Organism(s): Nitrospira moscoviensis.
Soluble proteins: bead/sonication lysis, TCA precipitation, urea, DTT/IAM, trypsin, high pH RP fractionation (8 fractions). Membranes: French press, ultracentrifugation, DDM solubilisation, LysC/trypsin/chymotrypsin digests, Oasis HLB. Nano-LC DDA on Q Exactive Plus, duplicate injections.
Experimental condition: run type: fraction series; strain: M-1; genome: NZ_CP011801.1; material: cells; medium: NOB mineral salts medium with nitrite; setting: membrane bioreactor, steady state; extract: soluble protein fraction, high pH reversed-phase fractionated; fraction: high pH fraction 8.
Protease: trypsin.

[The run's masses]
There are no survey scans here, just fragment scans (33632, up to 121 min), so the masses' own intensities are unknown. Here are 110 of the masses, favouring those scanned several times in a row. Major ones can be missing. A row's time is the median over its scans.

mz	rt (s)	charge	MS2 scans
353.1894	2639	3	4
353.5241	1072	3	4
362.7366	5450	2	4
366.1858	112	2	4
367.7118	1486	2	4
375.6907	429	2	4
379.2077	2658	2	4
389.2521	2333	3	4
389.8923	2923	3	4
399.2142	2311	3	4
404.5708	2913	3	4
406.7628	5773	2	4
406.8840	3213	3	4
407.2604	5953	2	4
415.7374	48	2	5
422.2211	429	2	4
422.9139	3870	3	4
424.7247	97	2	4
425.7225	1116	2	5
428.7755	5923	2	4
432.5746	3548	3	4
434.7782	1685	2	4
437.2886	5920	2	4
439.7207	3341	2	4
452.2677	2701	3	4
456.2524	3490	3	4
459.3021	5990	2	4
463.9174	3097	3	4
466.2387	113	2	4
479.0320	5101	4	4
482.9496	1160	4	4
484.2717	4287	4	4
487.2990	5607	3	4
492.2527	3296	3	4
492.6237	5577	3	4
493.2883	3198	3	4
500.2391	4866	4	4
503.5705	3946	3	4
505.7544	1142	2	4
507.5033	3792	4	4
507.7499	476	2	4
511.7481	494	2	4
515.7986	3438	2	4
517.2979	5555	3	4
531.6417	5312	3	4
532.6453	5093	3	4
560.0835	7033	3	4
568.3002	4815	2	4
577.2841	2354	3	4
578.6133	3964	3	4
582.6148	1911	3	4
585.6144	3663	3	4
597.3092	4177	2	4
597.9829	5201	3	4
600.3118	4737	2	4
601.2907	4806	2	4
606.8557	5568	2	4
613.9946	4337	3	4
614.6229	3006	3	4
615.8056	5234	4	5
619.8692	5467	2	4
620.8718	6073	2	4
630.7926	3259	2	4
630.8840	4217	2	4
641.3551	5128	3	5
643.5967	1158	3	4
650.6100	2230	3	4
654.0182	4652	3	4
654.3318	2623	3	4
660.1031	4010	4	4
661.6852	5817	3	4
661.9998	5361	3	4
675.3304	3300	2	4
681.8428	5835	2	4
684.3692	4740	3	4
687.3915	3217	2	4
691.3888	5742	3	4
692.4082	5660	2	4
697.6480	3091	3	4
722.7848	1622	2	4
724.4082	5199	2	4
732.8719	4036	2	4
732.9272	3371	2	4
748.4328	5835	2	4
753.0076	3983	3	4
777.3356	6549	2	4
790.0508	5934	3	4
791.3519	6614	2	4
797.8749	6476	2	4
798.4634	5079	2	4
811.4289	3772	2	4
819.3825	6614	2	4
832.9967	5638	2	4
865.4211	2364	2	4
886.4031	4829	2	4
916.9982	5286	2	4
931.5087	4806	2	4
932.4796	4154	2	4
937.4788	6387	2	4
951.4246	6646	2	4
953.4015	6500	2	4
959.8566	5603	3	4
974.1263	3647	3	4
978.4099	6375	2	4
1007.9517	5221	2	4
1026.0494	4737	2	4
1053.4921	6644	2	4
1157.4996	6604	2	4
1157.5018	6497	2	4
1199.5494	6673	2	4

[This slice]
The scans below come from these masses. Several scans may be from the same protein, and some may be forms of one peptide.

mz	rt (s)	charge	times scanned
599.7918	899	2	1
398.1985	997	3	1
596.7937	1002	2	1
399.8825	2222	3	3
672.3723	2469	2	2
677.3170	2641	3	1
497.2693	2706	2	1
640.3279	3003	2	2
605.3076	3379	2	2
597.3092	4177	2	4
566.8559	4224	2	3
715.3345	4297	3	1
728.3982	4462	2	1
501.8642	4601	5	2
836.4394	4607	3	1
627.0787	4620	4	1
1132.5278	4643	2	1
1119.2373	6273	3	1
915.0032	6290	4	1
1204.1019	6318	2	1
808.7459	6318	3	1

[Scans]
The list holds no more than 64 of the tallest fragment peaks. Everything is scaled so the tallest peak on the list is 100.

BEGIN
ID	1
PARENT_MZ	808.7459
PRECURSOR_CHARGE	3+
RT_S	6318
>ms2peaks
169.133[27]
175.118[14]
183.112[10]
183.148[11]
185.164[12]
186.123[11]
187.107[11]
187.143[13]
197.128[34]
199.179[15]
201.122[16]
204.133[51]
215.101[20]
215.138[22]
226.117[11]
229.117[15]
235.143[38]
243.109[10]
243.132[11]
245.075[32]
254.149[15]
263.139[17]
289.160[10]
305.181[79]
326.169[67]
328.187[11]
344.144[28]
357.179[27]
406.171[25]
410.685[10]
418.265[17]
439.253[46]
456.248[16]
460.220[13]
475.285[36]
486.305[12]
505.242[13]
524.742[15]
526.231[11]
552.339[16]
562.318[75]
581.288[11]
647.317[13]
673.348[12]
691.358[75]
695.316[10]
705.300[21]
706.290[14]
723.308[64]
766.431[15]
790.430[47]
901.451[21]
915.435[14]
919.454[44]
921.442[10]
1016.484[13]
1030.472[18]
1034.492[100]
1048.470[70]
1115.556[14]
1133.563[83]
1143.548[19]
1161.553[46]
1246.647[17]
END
Ranking: {"VYGGQSMP(ox)VELIVDEVESGLTGK selected as M+1": "55%", "VYGGQSM(ox)PVELIVDEVESGLTGK selected as M+1": "35%"}
Fragments explained for the first candidate: 186.123 is y2-H2O+; 187.107 is y2-NH3+; 187.143 is internal-LT-CO; 197.128 is internal-LT-H2O; 201.122 is y4-NH3++; 204.133 is y2+; 215.101 is internal-VD; 215.138 is internal-LT; 229.117 is internal-VE; 235.143 is a2+; 243.109 is internal-GGQ; 243.132 is internal-EL; 245.075 is internal-DE; 263.139 is b2+; 305.181 is y3+; 328.187 is internal-IVD; 344.144 is internal-VDE; 406.171 is internal-YGGQ; 418.265 is y4+; 475.285 is y5+; 505.242 is b5+; 562.318 is y6+; 673.348 is y7-H2O+; 691.358 is y7+; 695.316 is a7+; 705.300 is b7-H2O+; 706.290 is b7-NH3+; 723.308 is b7+; 790.430 is y8+; 901.451 is y9-H2O+; 1016.484 is y10-H2O+; 1034.492 is y10+; 1115.556 is y11-H2O+; 1133.563 is y11+; 1246.647 is y12+

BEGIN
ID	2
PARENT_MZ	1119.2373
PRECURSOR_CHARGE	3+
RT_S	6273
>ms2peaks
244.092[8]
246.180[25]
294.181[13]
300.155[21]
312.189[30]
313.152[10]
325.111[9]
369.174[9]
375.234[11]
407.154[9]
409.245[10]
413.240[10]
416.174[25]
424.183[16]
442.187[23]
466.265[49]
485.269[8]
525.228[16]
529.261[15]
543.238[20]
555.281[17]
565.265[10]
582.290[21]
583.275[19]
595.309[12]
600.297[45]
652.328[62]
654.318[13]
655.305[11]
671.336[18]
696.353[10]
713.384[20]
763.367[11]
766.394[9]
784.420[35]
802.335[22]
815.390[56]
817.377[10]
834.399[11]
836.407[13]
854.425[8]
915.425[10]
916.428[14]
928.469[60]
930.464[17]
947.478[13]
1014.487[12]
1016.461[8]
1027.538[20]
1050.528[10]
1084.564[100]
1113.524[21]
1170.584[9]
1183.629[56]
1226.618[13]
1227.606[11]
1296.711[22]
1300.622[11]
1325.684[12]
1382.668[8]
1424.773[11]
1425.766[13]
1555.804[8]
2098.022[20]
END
Ranking: {"SNVDLAIAYPITPQSETMQLVGVLYGEGYVK": "99%"}
Peaks accounted for: 244.092 is internal-GEG; 246.180 is y2+; 294.181 is internal-PIT-H2O; 300.155 is internal-DLA; 312.189 is internal-PIT; 313.152 is internal-PQS; 407.154 is internal-YGEG; 409.245 is y3+; 413.240 is internal-DLAI; 416.174 is b4+; 466.265 is y4+; 529.261 is b5+; 543.238 is internal-PQSET; 582.290 is b6-H2O+; 583.275 is b6-NH3+; 595.309 is y5+; 600.297 is b6+; 652.328 is y6+; 696.353 is b7-NH3+; 713.384 is b7+; 766.394 is b8-H2O+; 784.420 is b8+; 815.390 is y7+; 928.469 is y8+; 930.464 is b9-NH3+; 947.478 is b9+; 1027.538 is y9+; 1084.564 is y10+; 1183.629 is y11+; 1296.711 is y12+; 1424.773 is y13+; 1425.766 is y13+ iso1; 1555.804 is y14+; 2098.022 is y19+

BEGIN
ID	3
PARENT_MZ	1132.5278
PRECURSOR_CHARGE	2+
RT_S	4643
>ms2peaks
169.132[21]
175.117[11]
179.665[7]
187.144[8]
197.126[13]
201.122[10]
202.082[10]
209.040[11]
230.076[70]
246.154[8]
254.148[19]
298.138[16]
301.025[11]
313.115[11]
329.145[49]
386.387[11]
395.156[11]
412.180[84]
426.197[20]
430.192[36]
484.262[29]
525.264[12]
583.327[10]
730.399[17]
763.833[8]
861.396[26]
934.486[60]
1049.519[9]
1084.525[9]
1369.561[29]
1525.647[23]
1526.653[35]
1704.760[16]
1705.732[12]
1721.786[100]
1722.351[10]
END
Ranking: {"NDVTLPVGVC(cam)C(cam)DGFFVTHAR": "99%"}
Peaks accounted for: 169.132 is internal-PV-CO; 175.117 is y1+; 197.126 is internal-PV; 201.122 is internal-VT; 202.082 is a2+; 230.076 is b2+; 246.154 is y2+; 254.148 is internal-PVG; 329.145 is b3+; 412.180 is b4-H2O+; 430.192 is b4+; 484.262 is y4+; 525.264 is b5-H2O+; 583.327 is y5+; 730.399 is y6+; 861.396 is y15++; 934.486 is y8+; 1049.519 is y9+; 1369.561 is y11+; 1525.647 is y13+; 1526.653 is y13+ iso1; 1704.760 is y15-NH3+; 1721.786 is y15+

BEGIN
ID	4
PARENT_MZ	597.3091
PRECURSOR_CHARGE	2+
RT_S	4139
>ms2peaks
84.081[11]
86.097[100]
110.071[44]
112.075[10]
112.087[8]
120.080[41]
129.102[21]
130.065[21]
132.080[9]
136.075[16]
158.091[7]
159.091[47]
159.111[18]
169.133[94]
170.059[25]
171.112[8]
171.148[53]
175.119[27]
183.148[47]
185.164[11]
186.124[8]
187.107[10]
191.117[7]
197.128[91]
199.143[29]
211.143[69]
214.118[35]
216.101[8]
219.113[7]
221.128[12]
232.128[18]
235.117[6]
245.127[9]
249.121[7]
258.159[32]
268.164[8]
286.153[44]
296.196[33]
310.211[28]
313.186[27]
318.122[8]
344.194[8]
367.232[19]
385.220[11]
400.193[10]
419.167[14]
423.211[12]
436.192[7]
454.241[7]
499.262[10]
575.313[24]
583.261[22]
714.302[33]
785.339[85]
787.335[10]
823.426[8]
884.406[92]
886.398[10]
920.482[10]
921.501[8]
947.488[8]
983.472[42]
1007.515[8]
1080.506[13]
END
Ranking: {"LPVVAMFTC(cam)R": "99%"}
Peaks accounted for: 86.097 is imm(L/I); 112.087 is imm(R-NH3); 120.080 is imm(F); 158.091 is y1-NH3+; 175.119 is y1+; 183.148 is a2+; 211.143 is b2+; 296.196 is internal-PVV; 310.211 is b3+; 318.122 is y2-NH3+; 367.232 is internal-PVVA; 419.167 is y3-NH3+; 436.192 is y3+; 583.261 is y4+; 714.302 is y5+; 785.339 is y6+; 884.406 is y7+; 983.472 is y8+

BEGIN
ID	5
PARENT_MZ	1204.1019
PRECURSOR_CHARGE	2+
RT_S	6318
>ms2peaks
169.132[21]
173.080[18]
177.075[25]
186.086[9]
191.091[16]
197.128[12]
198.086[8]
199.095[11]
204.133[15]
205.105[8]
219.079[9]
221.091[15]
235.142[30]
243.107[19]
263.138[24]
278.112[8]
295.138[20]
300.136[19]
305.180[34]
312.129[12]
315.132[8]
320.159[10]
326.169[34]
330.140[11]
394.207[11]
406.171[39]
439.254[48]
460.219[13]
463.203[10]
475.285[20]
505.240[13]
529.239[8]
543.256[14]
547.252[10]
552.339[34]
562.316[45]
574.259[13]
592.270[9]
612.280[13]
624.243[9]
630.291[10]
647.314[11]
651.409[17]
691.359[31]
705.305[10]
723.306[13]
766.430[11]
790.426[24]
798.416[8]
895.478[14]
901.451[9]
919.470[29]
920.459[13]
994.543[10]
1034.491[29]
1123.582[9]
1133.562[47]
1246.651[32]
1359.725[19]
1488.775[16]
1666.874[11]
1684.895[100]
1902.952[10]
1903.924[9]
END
Ranking: {"VYGGQSMPVELIVDEVESGLTGK": "99%"}
Peaks accounted for: 169.132 is internal-PV-CO; 186.086 is internal-GQ; 197.128 is internal-PV; 204.133 is y2+; 219.079 is internal-SM; 221.091 is internal-YG; 235.142 is a2+; 243.107 is internal-GGQ; 263.138 is b2+; 278.112 is internal-YGG; 305.180 is y3+; 320.159 is b3+; 326.169 is internal-PVE; 330.140 is internal-GGQS; 406.171 is internal-YGGQ; 439.254 is internal-PVEL; 475.285 is y5+; 505.240 is b5+; 552.339 is internal-PVELI; 562.316 is y6+; 574.259 is b6-H2O+; 592.270 is b6+; 651.409 is internal-PVELIV; 691.359 is y7+; 705.305 is b7-H2O+; 723.306 is b7+; 790.426 is y8+; 901.451 is y9-H2O+; 919.470 is y9+; 1034.491 is y10+; 1133.562 is y11+; 1246.651 is y12+; 1359.725 is y13+; 1488.775 is y14+; 1666.874 is y16-H2O+; 1684.895 is y16+; 1902.952 is y18+

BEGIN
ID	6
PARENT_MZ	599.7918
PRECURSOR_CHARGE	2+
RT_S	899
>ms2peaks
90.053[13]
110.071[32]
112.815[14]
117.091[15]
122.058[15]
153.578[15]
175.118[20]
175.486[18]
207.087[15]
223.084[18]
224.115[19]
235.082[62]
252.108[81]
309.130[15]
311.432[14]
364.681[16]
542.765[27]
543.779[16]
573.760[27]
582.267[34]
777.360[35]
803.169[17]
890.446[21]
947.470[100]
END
Ranking: {"NHGLEEGVSTR": "99%"}
Peaks accounted for: 110.071 is imm(H); 175.118 is y1+; 224.115 is a2+; 235.082 is b2-NH3+; 252.108 is b2+; 309.130 is b3+; 542.765 is y10++; 777.360 is y7+; 890.446 is y8+; 947.470 is y9+

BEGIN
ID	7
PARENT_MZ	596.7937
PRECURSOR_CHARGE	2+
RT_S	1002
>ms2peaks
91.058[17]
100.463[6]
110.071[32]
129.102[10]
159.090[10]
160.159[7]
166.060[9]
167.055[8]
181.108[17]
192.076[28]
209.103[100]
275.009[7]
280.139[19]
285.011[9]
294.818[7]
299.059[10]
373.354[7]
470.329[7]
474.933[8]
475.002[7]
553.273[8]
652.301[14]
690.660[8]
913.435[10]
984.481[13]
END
Ranking: {"AHAGISDAHWK": "90%"}
Peaks accounted for: 110.071 is imm(H); 129.102 is y1-H2O+; 159.090 is imm(W); 181.108 is a2+; 209.103 is b2+; 280.139 is b3+; 652.301 is b7+; 913.435 is y8+; 984.481 is y9+

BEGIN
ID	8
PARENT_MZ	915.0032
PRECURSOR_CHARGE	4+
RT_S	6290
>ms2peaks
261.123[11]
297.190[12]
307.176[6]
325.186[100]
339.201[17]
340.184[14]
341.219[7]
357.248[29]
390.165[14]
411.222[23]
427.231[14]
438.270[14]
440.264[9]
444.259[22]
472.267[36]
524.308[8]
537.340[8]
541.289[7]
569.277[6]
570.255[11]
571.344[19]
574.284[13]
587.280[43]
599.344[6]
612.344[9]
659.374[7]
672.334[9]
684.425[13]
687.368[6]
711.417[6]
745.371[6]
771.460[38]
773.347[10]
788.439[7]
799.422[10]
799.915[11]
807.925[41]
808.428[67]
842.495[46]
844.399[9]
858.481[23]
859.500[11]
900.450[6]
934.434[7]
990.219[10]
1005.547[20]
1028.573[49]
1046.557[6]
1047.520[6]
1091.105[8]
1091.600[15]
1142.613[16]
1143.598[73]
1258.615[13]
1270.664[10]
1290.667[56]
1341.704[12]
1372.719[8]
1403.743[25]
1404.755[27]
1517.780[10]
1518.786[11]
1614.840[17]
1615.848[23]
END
Ranking: {"YPELAIPQIVVNHPLLAFAQVAQHFFVATPAPR selected as M+2": "85%"}
Peaks accounted for: 261.123 is b2+; 390.165 is b3+; 440.264 is y4+; 574.284 is b5+; 612.344 is y6+; 659.374 is a6+; 687.368 is b6+; 711.417 is y7+; 858.481 is y8+; 990.219 is y27+++; 1005.547 is y9+; 1091.105 is y20++; 1091.600 is y20++ iso1; 1142.613 is y10+; 1270.664 is y11+; 1341.704 is y12+

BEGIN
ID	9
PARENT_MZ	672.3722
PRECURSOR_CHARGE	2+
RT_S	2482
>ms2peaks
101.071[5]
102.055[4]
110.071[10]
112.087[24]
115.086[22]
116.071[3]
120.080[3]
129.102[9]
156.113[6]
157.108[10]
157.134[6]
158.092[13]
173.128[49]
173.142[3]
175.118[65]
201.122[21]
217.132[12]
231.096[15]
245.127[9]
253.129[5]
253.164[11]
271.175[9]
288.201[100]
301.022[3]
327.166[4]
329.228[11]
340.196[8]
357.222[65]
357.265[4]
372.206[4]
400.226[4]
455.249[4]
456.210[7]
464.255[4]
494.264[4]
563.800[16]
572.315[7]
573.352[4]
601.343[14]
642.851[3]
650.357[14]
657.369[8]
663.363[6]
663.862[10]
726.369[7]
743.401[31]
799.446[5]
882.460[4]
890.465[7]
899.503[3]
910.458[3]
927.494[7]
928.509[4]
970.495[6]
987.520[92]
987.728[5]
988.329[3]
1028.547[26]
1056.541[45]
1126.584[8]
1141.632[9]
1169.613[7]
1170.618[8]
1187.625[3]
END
Ranking: {"SLRPFPTQELR": "99%"}
Peaks accounted for: 101.071 is imm(Q); 102.055 is imm(E); 112.087 is imm(R-NH3); 120.080 is imm(F); 157.108 is y1-H2O+; 158.092 is y1-NH3+; 173.128 is a2+; 175.118 is y1+; 201.122 is b2+; 217.132 is internal-PF-CO; 245.127 is internal-PF; 271.175 is y2-NH3+; 288.201 is y2+; 327.166 is internal-PTQ; 329.228 is a3+; 340.196 is b3-NH3+; 357.222 is b3+; 372.206 is y6++; 400.226 is b7++; 455.249 is b8-H2O++; 456.210 is internal-PTQE; 464.255 is b8++; 494.264 is y8++; 563.800 is y9-NH3++; 572.315 is y9++; 573.352 is a5+; 601.343 is b5+; 663.363 is p-H2O++; 663.862 is p-NH3++; 726.369 is y6-NH3+; 743.401 is y6+; 799.446 is b7+; 890.465 is y7+; 899.503 is a8+; 927.494 is b8+; 970.495 is y8-NH3+; 987.520 is y8+; 1028.547 is a9+; 1056.541 is b9+; 1126.584 is y9-NH3+

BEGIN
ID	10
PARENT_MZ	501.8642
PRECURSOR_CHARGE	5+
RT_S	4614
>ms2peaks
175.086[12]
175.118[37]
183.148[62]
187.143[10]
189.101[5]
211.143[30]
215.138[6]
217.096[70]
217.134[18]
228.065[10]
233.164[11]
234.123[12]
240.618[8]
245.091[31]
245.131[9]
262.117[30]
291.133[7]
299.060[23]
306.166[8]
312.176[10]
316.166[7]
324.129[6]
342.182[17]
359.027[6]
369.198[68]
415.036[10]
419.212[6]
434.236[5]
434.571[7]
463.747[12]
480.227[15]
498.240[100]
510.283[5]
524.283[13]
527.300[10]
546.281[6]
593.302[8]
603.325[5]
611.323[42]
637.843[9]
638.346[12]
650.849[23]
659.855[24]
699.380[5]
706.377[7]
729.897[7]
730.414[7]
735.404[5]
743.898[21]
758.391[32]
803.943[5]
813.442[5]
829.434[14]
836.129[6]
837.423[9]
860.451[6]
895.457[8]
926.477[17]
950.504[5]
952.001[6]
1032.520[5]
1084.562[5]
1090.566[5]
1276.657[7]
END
Ranking: {"FNPIMLAMRPHIGTPAFIEGHR": "99%"}
Peaks accounted for: 175.118 is y1+; 183.148 is internal-PI-CO; 211.143 is internal-PI; 217.134 is internal-IM-CO; 234.123 is a2+; 240.618 is y4-H2O++; 245.091 is b2-NH3+; 245.131 is internal-IM; 262.117 is b2+; 306.166 is y5++; 312.176 is y2+; 316.166 is internal-MLA; 324.129 is internal-EGH; 342.182 is internal-PIM; 369.198 is y3+; 463.747 is y8++; 480.227 is y4-H2O+; 498.240 is y4+; 603.325 is internal-PHIGTP; 611.323 is y5+; 758.391 is y6+; 829.434 is y7+; 895.457 is y16++; 926.477 is y8+; 952.001 is y17++

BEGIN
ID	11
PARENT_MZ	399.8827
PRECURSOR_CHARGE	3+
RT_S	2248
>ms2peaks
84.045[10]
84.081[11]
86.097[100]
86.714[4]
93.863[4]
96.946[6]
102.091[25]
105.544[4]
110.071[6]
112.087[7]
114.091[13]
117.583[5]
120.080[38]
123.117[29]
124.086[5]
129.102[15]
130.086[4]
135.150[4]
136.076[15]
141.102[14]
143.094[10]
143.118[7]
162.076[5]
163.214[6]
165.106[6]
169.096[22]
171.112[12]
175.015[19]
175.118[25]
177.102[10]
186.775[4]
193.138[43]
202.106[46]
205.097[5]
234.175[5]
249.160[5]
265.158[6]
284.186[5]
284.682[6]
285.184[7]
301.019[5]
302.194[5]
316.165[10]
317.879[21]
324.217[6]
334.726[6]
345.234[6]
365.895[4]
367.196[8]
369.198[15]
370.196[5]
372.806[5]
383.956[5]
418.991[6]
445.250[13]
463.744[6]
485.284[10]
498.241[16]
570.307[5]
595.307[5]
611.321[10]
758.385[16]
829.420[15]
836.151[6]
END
Relative to scan 10, this peptide measures about 1307.66 Da lighter. Shared peaks include scan 10's y1+, y3+, y4+, y5+, y6+, y7+ and y8++.
Ranking: {"IGTPAFIEGHR": "99%"}
Peaks accounted for: 84.045 is imm(E-H2O); 86.097 is imm(L/I); 110.071 is imm(H); 112.087 is imm(R-NH3); 120.080 is imm(F); 143.118 is a2+; 171.112 is b2+; 175.118 is y1+; 316.165 is internal-PAF; 369.198 is y3+; 463.744 is y8++; 498.241 is y4+; 611.321 is y5+; 758.385 is y6+; 829.420 is y7+

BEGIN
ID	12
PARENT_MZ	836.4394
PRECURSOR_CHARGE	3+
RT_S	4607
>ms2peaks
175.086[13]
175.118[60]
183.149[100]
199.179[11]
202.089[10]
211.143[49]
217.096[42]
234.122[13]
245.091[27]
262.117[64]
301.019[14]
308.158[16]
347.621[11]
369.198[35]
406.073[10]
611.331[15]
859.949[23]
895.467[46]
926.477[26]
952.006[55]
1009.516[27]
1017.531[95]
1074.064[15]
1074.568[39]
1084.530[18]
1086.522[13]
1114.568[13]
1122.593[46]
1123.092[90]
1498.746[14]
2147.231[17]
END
Ranking: {"FNPIMLAMRPHIGTPAFIEGHR selected as M+2": "99%"}
Peaks accounted for: 175.118 is y1+; 183.149 is internal-PI-CO; 211.143 is internal-PI; 234.122 is a2+; 245.091 is b2-NH3+; 262.117 is b2+; 369.198 is y3+; 611.331 is y5+; 859.949 is y15++; 895.467 is y16++; 926.477 is y8+; 952.006 is y17++; 1009.516 is y9-H2O+; 1017.531 is y18++; 1074.064 is y19++; 1074.568 is b9+; 1122.593 is y20++; 1123.092 is y20++ iso1

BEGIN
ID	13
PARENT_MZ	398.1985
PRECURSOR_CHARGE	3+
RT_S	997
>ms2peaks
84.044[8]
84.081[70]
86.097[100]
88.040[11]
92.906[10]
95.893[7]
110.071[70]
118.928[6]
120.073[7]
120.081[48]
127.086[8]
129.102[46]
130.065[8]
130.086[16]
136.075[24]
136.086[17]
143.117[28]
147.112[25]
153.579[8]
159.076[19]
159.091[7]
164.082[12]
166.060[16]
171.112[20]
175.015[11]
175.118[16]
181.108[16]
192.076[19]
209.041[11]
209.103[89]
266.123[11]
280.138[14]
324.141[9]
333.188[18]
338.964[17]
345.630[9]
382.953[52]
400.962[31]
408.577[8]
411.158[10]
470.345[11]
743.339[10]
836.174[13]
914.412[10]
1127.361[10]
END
Ranking: {"AHAGISDAHWK": "99%"}
Peaks accounted for: 84.081 is imm(K-NH3); 86.097 is imm(L/I); 88.040 is imm(D); 110.071 is imm(H); 129.102 is y1-H2O+; 130.086 is y1-NH3+; 147.112 is y1+; 159.091 is imm(W); 181.108 is a2+; 209.103 is b2+; 266.123 is internal-HAG; 280.138 is b3+; 333.188 is y2+; 411.158 is internal-SDAH; 743.339 is y6+

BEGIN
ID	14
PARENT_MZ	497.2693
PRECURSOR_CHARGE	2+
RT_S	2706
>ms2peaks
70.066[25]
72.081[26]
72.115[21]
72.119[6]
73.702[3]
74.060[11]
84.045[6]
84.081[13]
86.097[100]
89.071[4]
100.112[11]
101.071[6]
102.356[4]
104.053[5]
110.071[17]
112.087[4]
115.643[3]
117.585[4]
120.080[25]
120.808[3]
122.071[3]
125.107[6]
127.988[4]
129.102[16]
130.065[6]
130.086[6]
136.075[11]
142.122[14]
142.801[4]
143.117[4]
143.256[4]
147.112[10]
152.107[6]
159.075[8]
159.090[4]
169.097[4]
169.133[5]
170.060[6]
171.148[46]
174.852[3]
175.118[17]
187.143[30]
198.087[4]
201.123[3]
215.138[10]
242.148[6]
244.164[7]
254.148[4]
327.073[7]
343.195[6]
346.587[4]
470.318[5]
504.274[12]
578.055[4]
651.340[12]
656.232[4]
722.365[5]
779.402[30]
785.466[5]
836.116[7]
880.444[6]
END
Ranking: {"LTGAFSLER": "99%"}
Peaks accounted for: 74.060 is imm(T); 84.045 is imm(E-H2O); 86.097 is imm(L/I); 112.087 is imm(R-NH3); 120.080 is imm(F); 175.118 is y1+; 187.143 is a2+; 215.138 is b2+; 244.164 is a3+; 254.148 is b3-H2O+; 343.195 is b4+; 504.274 is y4+; 651.340 is y5+; 722.365 is y6+; 779.402 is y7+; 880.444 is y8+

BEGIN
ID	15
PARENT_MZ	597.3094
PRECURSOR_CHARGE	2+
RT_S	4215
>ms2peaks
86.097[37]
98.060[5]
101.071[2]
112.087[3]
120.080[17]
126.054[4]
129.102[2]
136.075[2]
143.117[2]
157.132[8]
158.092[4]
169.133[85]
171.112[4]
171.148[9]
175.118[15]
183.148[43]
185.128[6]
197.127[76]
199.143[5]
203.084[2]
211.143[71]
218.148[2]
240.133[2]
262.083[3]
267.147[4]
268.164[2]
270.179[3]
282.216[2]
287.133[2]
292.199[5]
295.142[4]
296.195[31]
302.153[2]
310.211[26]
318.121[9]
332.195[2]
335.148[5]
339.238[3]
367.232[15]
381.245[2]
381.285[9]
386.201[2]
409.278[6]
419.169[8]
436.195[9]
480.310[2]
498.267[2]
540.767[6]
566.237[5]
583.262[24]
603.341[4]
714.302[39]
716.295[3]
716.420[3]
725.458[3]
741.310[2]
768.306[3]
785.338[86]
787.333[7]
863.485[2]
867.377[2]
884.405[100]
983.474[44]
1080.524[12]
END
Same precursor as scan 4. Recurring here: scan 4's b3+, y1+, y3+, y4+, y5+, y6+, y7+ and y8+.
Ranking: {"LPVVAMFTC(cam)R": "99%"}
Peaks accounted for: 86.097 is imm(L/I); 112.087 is imm(R-NH3); 120.080 is imm(F); 143.117 is internal-VA-CO; 158.092 is y1-NH3+; 169.133 is internal-PV-CO; 171.112 is internal-VA; 171.148 is internal-VV-CO; 175.118 is y1+; 183.148 is a2+; 197.127 is internal-PV; 199.143 is internal-VV; 203.084 is internal-AM; 211.143 is b2+; 262.083 is internal-TC(cam); 270.179 is internal-VVA; 282.216 is a3+; 292.199 is b3-H2O+; 296.195 is internal-PVV; 302.153 is internal-VAM; 310.211 is b3+; 318.121 is y2-NH3+; 335.148 is y2+; 367.232 is internal-PVVA; 381.285 is a4+; 409.278 is b4+; 419.169 is y3-NH3+; 436.195 is y3+; 480.310 is b5+; 540.767 is y9++; 566.237 is y4-NH3+; 583.262 is y4+; 714.302 is y5+; 768.306 is y6-NH3+; 785.338 is y6+; 867.377 is y7-NH3+; 884.405 is y7+; 983.474 is y8+; 1080.524 is y9+

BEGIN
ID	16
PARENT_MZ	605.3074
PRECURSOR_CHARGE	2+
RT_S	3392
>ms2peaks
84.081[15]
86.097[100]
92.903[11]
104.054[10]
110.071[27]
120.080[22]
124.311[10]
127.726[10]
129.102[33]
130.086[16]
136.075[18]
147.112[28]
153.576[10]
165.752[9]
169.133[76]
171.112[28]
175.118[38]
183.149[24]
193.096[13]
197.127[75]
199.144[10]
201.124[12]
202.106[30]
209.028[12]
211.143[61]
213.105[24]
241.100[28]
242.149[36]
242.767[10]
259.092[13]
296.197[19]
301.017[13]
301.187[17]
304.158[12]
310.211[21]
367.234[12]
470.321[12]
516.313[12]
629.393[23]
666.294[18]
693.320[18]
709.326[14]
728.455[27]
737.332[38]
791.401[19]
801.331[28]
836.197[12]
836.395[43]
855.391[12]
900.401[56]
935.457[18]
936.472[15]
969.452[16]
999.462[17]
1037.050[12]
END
Compared with scan 15, the neutral mass is about 16.00 Da heavier. Shared peaks include scan 15's b2+, b3+ and y1+. Moved by the same mass: that scan's y6+ to 801.331, y7+ to 900.401, y8+ to 999.462.
Ranking: {"LPVVAM(ox)FTC(cam)R": "90%"}
Peaks accounted for: 86.097 is imm(L/I); 104.054 is imm(M); 120.080 is imm(F); 175.118 is y1+; 183.149 is a2+; 211.143 is b2+; 296.197 is internal-PVV; 310.211 is b3+; 367.234 is internal-PVVA; 666.294 is y5-CH4SO+; 737.332 is y6-CH4SO+; 801.331 is y6+; 900.401 is y7+; 999.462 is y8+

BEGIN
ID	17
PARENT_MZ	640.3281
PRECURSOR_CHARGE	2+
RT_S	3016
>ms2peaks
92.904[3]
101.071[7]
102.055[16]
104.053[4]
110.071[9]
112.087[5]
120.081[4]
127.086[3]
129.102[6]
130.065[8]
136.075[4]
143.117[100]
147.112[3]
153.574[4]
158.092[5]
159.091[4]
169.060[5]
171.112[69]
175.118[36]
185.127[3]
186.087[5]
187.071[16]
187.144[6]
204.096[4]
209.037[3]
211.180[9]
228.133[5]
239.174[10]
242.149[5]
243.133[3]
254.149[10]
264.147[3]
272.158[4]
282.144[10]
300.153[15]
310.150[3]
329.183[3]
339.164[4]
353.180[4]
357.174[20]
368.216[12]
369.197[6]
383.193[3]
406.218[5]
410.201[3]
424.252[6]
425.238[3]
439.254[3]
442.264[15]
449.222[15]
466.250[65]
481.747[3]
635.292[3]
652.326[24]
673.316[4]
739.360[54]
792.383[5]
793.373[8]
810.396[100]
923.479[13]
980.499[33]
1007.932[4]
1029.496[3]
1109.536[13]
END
Ranking: {"GLEGIASWPGHR": "99%"}
Peaks accounted for: 102.055 is imm(E); 110.071 is imm(H); 112.087 is imm(R-NH3); 143.117 is a2+; 158.092 is y1-NH3+; 159.091 is imm(W); 169.060 is internal-EG-H2O; 171.112 is b2+; 175.118 is y1+; 185.127 is internal-IA; 187.071 is internal-EG; 242.149 is internal-GIA; 243.133 is internal-LE; 272.158 is a3+; 282.144 is b3-H2O+; 300.153 is b3+; 339.164 is b4-H2O+; 357.174 is b4+; 369.197 is y3+; 449.222 is y4-NH3+; 466.250 is y4+; 481.747 is y9-H2O++; 652.326 is y5+; 739.360 is y6+; 792.383 is y7-H2O+; 793.373 is y7-NH3+; 810.396 is y7+; 923.479 is y8+; 980.499 is y9+; 1109.536 is y10+

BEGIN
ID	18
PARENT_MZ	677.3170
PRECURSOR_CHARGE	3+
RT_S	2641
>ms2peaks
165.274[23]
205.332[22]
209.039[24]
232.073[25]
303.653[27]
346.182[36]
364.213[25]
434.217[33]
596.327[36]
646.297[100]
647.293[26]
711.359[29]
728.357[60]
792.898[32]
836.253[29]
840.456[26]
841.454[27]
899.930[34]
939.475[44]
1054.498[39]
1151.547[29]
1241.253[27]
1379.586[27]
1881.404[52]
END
Ranking: {"AC(cam)DVAVARPITDDPDMQR": "60%"}
Peaks accounted for: 232.073 is b2+; 434.217 is y3+; 646.297 is y5+; 792.898 is y14++; 899.930 is y16++

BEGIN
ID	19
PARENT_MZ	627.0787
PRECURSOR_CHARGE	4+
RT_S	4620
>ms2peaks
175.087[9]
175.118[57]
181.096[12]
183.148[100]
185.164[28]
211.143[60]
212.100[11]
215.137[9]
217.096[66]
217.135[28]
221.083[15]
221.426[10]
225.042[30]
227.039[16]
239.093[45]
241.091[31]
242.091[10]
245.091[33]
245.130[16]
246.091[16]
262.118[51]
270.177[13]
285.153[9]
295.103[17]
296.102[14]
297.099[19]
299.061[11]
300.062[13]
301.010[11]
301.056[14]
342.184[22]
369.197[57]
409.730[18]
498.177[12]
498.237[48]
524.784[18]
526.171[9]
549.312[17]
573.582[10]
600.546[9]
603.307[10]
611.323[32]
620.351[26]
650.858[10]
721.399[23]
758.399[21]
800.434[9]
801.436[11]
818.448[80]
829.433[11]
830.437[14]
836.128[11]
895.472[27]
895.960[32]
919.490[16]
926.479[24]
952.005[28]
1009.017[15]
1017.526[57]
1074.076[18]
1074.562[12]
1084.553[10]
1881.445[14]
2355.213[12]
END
Same neutral mass as scan 10, at another charge and at about the same time. The peaks in common include scan 10's y3+, y4+, y5+, y6+, y7+, y8+, y16++ and y17++.
Ranking: {"FNPIMLAMRPHIGTPAFIEGHR": "99%"}
Peaks accounted for: 175.118 is y1+; 245.091 is b2-NH3+; 262.118 is b2+; 342.184 is internal-PIM; 369.197 is y3+; 498.237 is y4+; 603.307 is b5+; 611.323 is y5+; 758.399 is y6+; 829.433 is y7+; 830.437 is b15-NH3++; 895.472 is y16++; 926.479 is y8+; 952.005 is y17++; 1009.017 is y18-NH3++; 1017.526 is y18++; 1074.076 is y19++; 1074.562 is b9+; 1084.553 is y10+

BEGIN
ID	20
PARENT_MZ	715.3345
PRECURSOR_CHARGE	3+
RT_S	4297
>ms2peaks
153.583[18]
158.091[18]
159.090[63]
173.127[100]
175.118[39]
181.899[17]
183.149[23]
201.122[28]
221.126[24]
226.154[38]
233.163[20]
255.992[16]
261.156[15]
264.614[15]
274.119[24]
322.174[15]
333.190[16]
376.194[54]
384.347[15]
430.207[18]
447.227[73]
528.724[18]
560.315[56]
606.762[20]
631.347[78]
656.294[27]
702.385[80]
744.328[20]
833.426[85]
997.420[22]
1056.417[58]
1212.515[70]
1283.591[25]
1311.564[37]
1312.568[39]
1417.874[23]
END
Ranking: {"EYYRGEEEVGVMAAIAGGSR": "90%"}
Peaks accounted for: 158.091 is y1-NH3+; 175.118 is y1+; 274.119 is internal-MAA; 376.194 is y4+; 430.207 is y5-NH3+; 447.227 is y5+; 528.724 is b8++; 560.315 is y6+; 606.762 is b10++; 631.347 is y7+; 656.294 is b11++; 702.385 is y8+; 833.426 is y9+; 1056.417 is b8+; 1212.515 is b10+; 1283.591 is a11+; 1311.564 is b11+; 1312.568 is b11+ iso1

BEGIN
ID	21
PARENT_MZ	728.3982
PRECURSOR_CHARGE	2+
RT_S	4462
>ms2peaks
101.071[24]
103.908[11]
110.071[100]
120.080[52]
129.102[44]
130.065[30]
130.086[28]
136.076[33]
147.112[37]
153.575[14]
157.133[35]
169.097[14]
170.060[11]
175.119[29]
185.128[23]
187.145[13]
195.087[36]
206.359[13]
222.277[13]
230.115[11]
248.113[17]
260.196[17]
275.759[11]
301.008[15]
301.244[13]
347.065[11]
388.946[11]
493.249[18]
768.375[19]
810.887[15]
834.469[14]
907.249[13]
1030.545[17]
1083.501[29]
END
Ranking: {"HGAQVFAGLSDLLK": "90%"}
Peaks accounted for: 101.071 is imm(Q); 110.071 is imm(H); 120.080 is imm(F); 129.102 is y1-H2O+; 130.086 is y1-NH3+; 147.112 is y1+; 195.087 is b2+; 248.113 is b3-H2O+; 260.196 is y2+; 493.249 is b5+; 768.375 is b8+

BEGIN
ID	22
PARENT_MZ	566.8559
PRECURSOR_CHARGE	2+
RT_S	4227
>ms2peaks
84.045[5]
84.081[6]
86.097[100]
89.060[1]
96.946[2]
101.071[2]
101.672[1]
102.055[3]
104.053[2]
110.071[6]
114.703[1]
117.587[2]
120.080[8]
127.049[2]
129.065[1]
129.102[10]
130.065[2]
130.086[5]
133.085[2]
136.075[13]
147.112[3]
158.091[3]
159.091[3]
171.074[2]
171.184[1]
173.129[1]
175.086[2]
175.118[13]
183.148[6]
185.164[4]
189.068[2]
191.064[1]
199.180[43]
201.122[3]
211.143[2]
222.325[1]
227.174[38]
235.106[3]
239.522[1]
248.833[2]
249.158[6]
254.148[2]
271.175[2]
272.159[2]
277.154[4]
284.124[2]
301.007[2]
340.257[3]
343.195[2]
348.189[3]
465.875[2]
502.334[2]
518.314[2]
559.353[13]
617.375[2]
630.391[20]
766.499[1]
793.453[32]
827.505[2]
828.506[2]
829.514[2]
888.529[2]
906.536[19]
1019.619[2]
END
Ranking: {"LLIYAGTLIR": "99%"}
Peaks accounted for: 86.097 is imm(L/I); 101.071 is internal-AG-CO; 129.065 is internal-AG; 136.075 is imm(Y); 158.091 is y1-NH3+; 175.118 is y1+; 199.180 is a2+; 227.174 is b2+; 235.106 is internal-YA; 249.158 is internal-IY-CO; 254.148 is internal-GTL-H2O; 271.175 is y2-NH3+; 272.159 is internal-GTL; 277.154 is internal-IY; 340.257 is b3+; 343.195 is internal-AGTL; 348.189 is internal-IYA; 502.334 is y4+; 559.353 is y5+; 630.391 is y6+; 793.453 is y7+; 827.505 is b8-H2O+; 888.529 is y8-H2O+; 906.536 is y8+; 1019.619 is y9+

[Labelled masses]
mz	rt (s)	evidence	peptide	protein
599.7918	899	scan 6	NHGLEEGVSTR	cbbQ
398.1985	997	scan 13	AHAGISDAHWK	Uncharacterized protein (A0A0K2GB17)
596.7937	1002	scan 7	AHAGISDAHWK	Uncharacterized protein (A0A0K2GB17)
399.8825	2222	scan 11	IGTPAFIEGHR	Putative Oxidoreductase, Gfo/Idh/MocA family (A0A0K2GG66)
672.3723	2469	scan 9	SLRPFPTQELR	forA
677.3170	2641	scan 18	AC(cam)DVAVARPITDDPDMQR (uncertain)	cbbQ, if the peptide is right
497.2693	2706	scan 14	LTGAFSLER	Uncharacterized protein (A0A0K2GB17)
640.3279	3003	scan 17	GLEGIASWPGHR	forA
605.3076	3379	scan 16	LPVVAM(ox)FTC(cam)R	forA
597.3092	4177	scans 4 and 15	LPVVAMFTC(cam)R	forA
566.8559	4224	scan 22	LLIYAGTLIR	cbbQ
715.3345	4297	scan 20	EYYRGEEEVGVMAAIAGGSR	forA
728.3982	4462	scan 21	HGAQVFAGLSDLLK	Putative Oxidoreductase, Gfo/Idh/MocA family (A0A0K2GG66)
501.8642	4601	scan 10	FNPIMLAMRPHIGTPAFIEGHR	Putative Oxidoreductase, Gfo/Idh/MocA family (A0A0K2GG66)
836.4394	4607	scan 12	FNPIMLAMRPHIGTPAFIEGHR selected as M+2	Putative Oxidoreductase, Gfo/Idh/MocA family (A0A0K2GG66)
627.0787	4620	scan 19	FNPIMLAMRPHIGTPAFIEGHR	Putative Oxidoreductase, Gfo/Idh/MocA family (A0A0K2GG66)
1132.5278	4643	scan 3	NDVTLPVGVC(cam)C(cam)DGFFVTHAR	forA
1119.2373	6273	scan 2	SNVDLAIAYPITPQSETMQLVGVLYGEGYVK	forA
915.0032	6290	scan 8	YPELAIPQIVVNHPLLAFAQVAQHFFVATPAPR selected as M+2	lpxD
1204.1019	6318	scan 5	VYGGQSMPVELIVDEVESGLTGK	forA
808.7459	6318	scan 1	VYGGQSMP(ox)VELIVDEVESGLTGK selected as M+1 (site uncertain)	forA

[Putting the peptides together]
- Scans 1, 2, 3, 4, 5, 9, 15, 16, 17 and 20: 7 peptides of Pyruvate:ferredoxin oxidoreductase alpha subunit (forA, A0A0K2G835). These scans cover residues 68-118, 135-156, 204-223, 343-353 and 395-417 of its 444 residues.
- Scans 6 and 22: 2 peptides of Protein CbbQ (cbbQ, A0A0K2GIM7). These scans cover residues 217-237 of its 272 residues. Scan 18 may belong here too.
- Scans 7, 13 and 14: 2 peptides of Uncharacterized protein (NITMOv2_1720, A0A0K2GB17). These scans cover residues 34-44 and 66-74 of its 100 residues.
- Scans 10, 11, 12, 19 and 21: 3 peptides of Putative Oxidoreductase, Gfo/Idh/MocA family (NITMOv2_3534, A0A0K2GG66). These scans cover residues 48-61 and 124-145 of its 317 residues.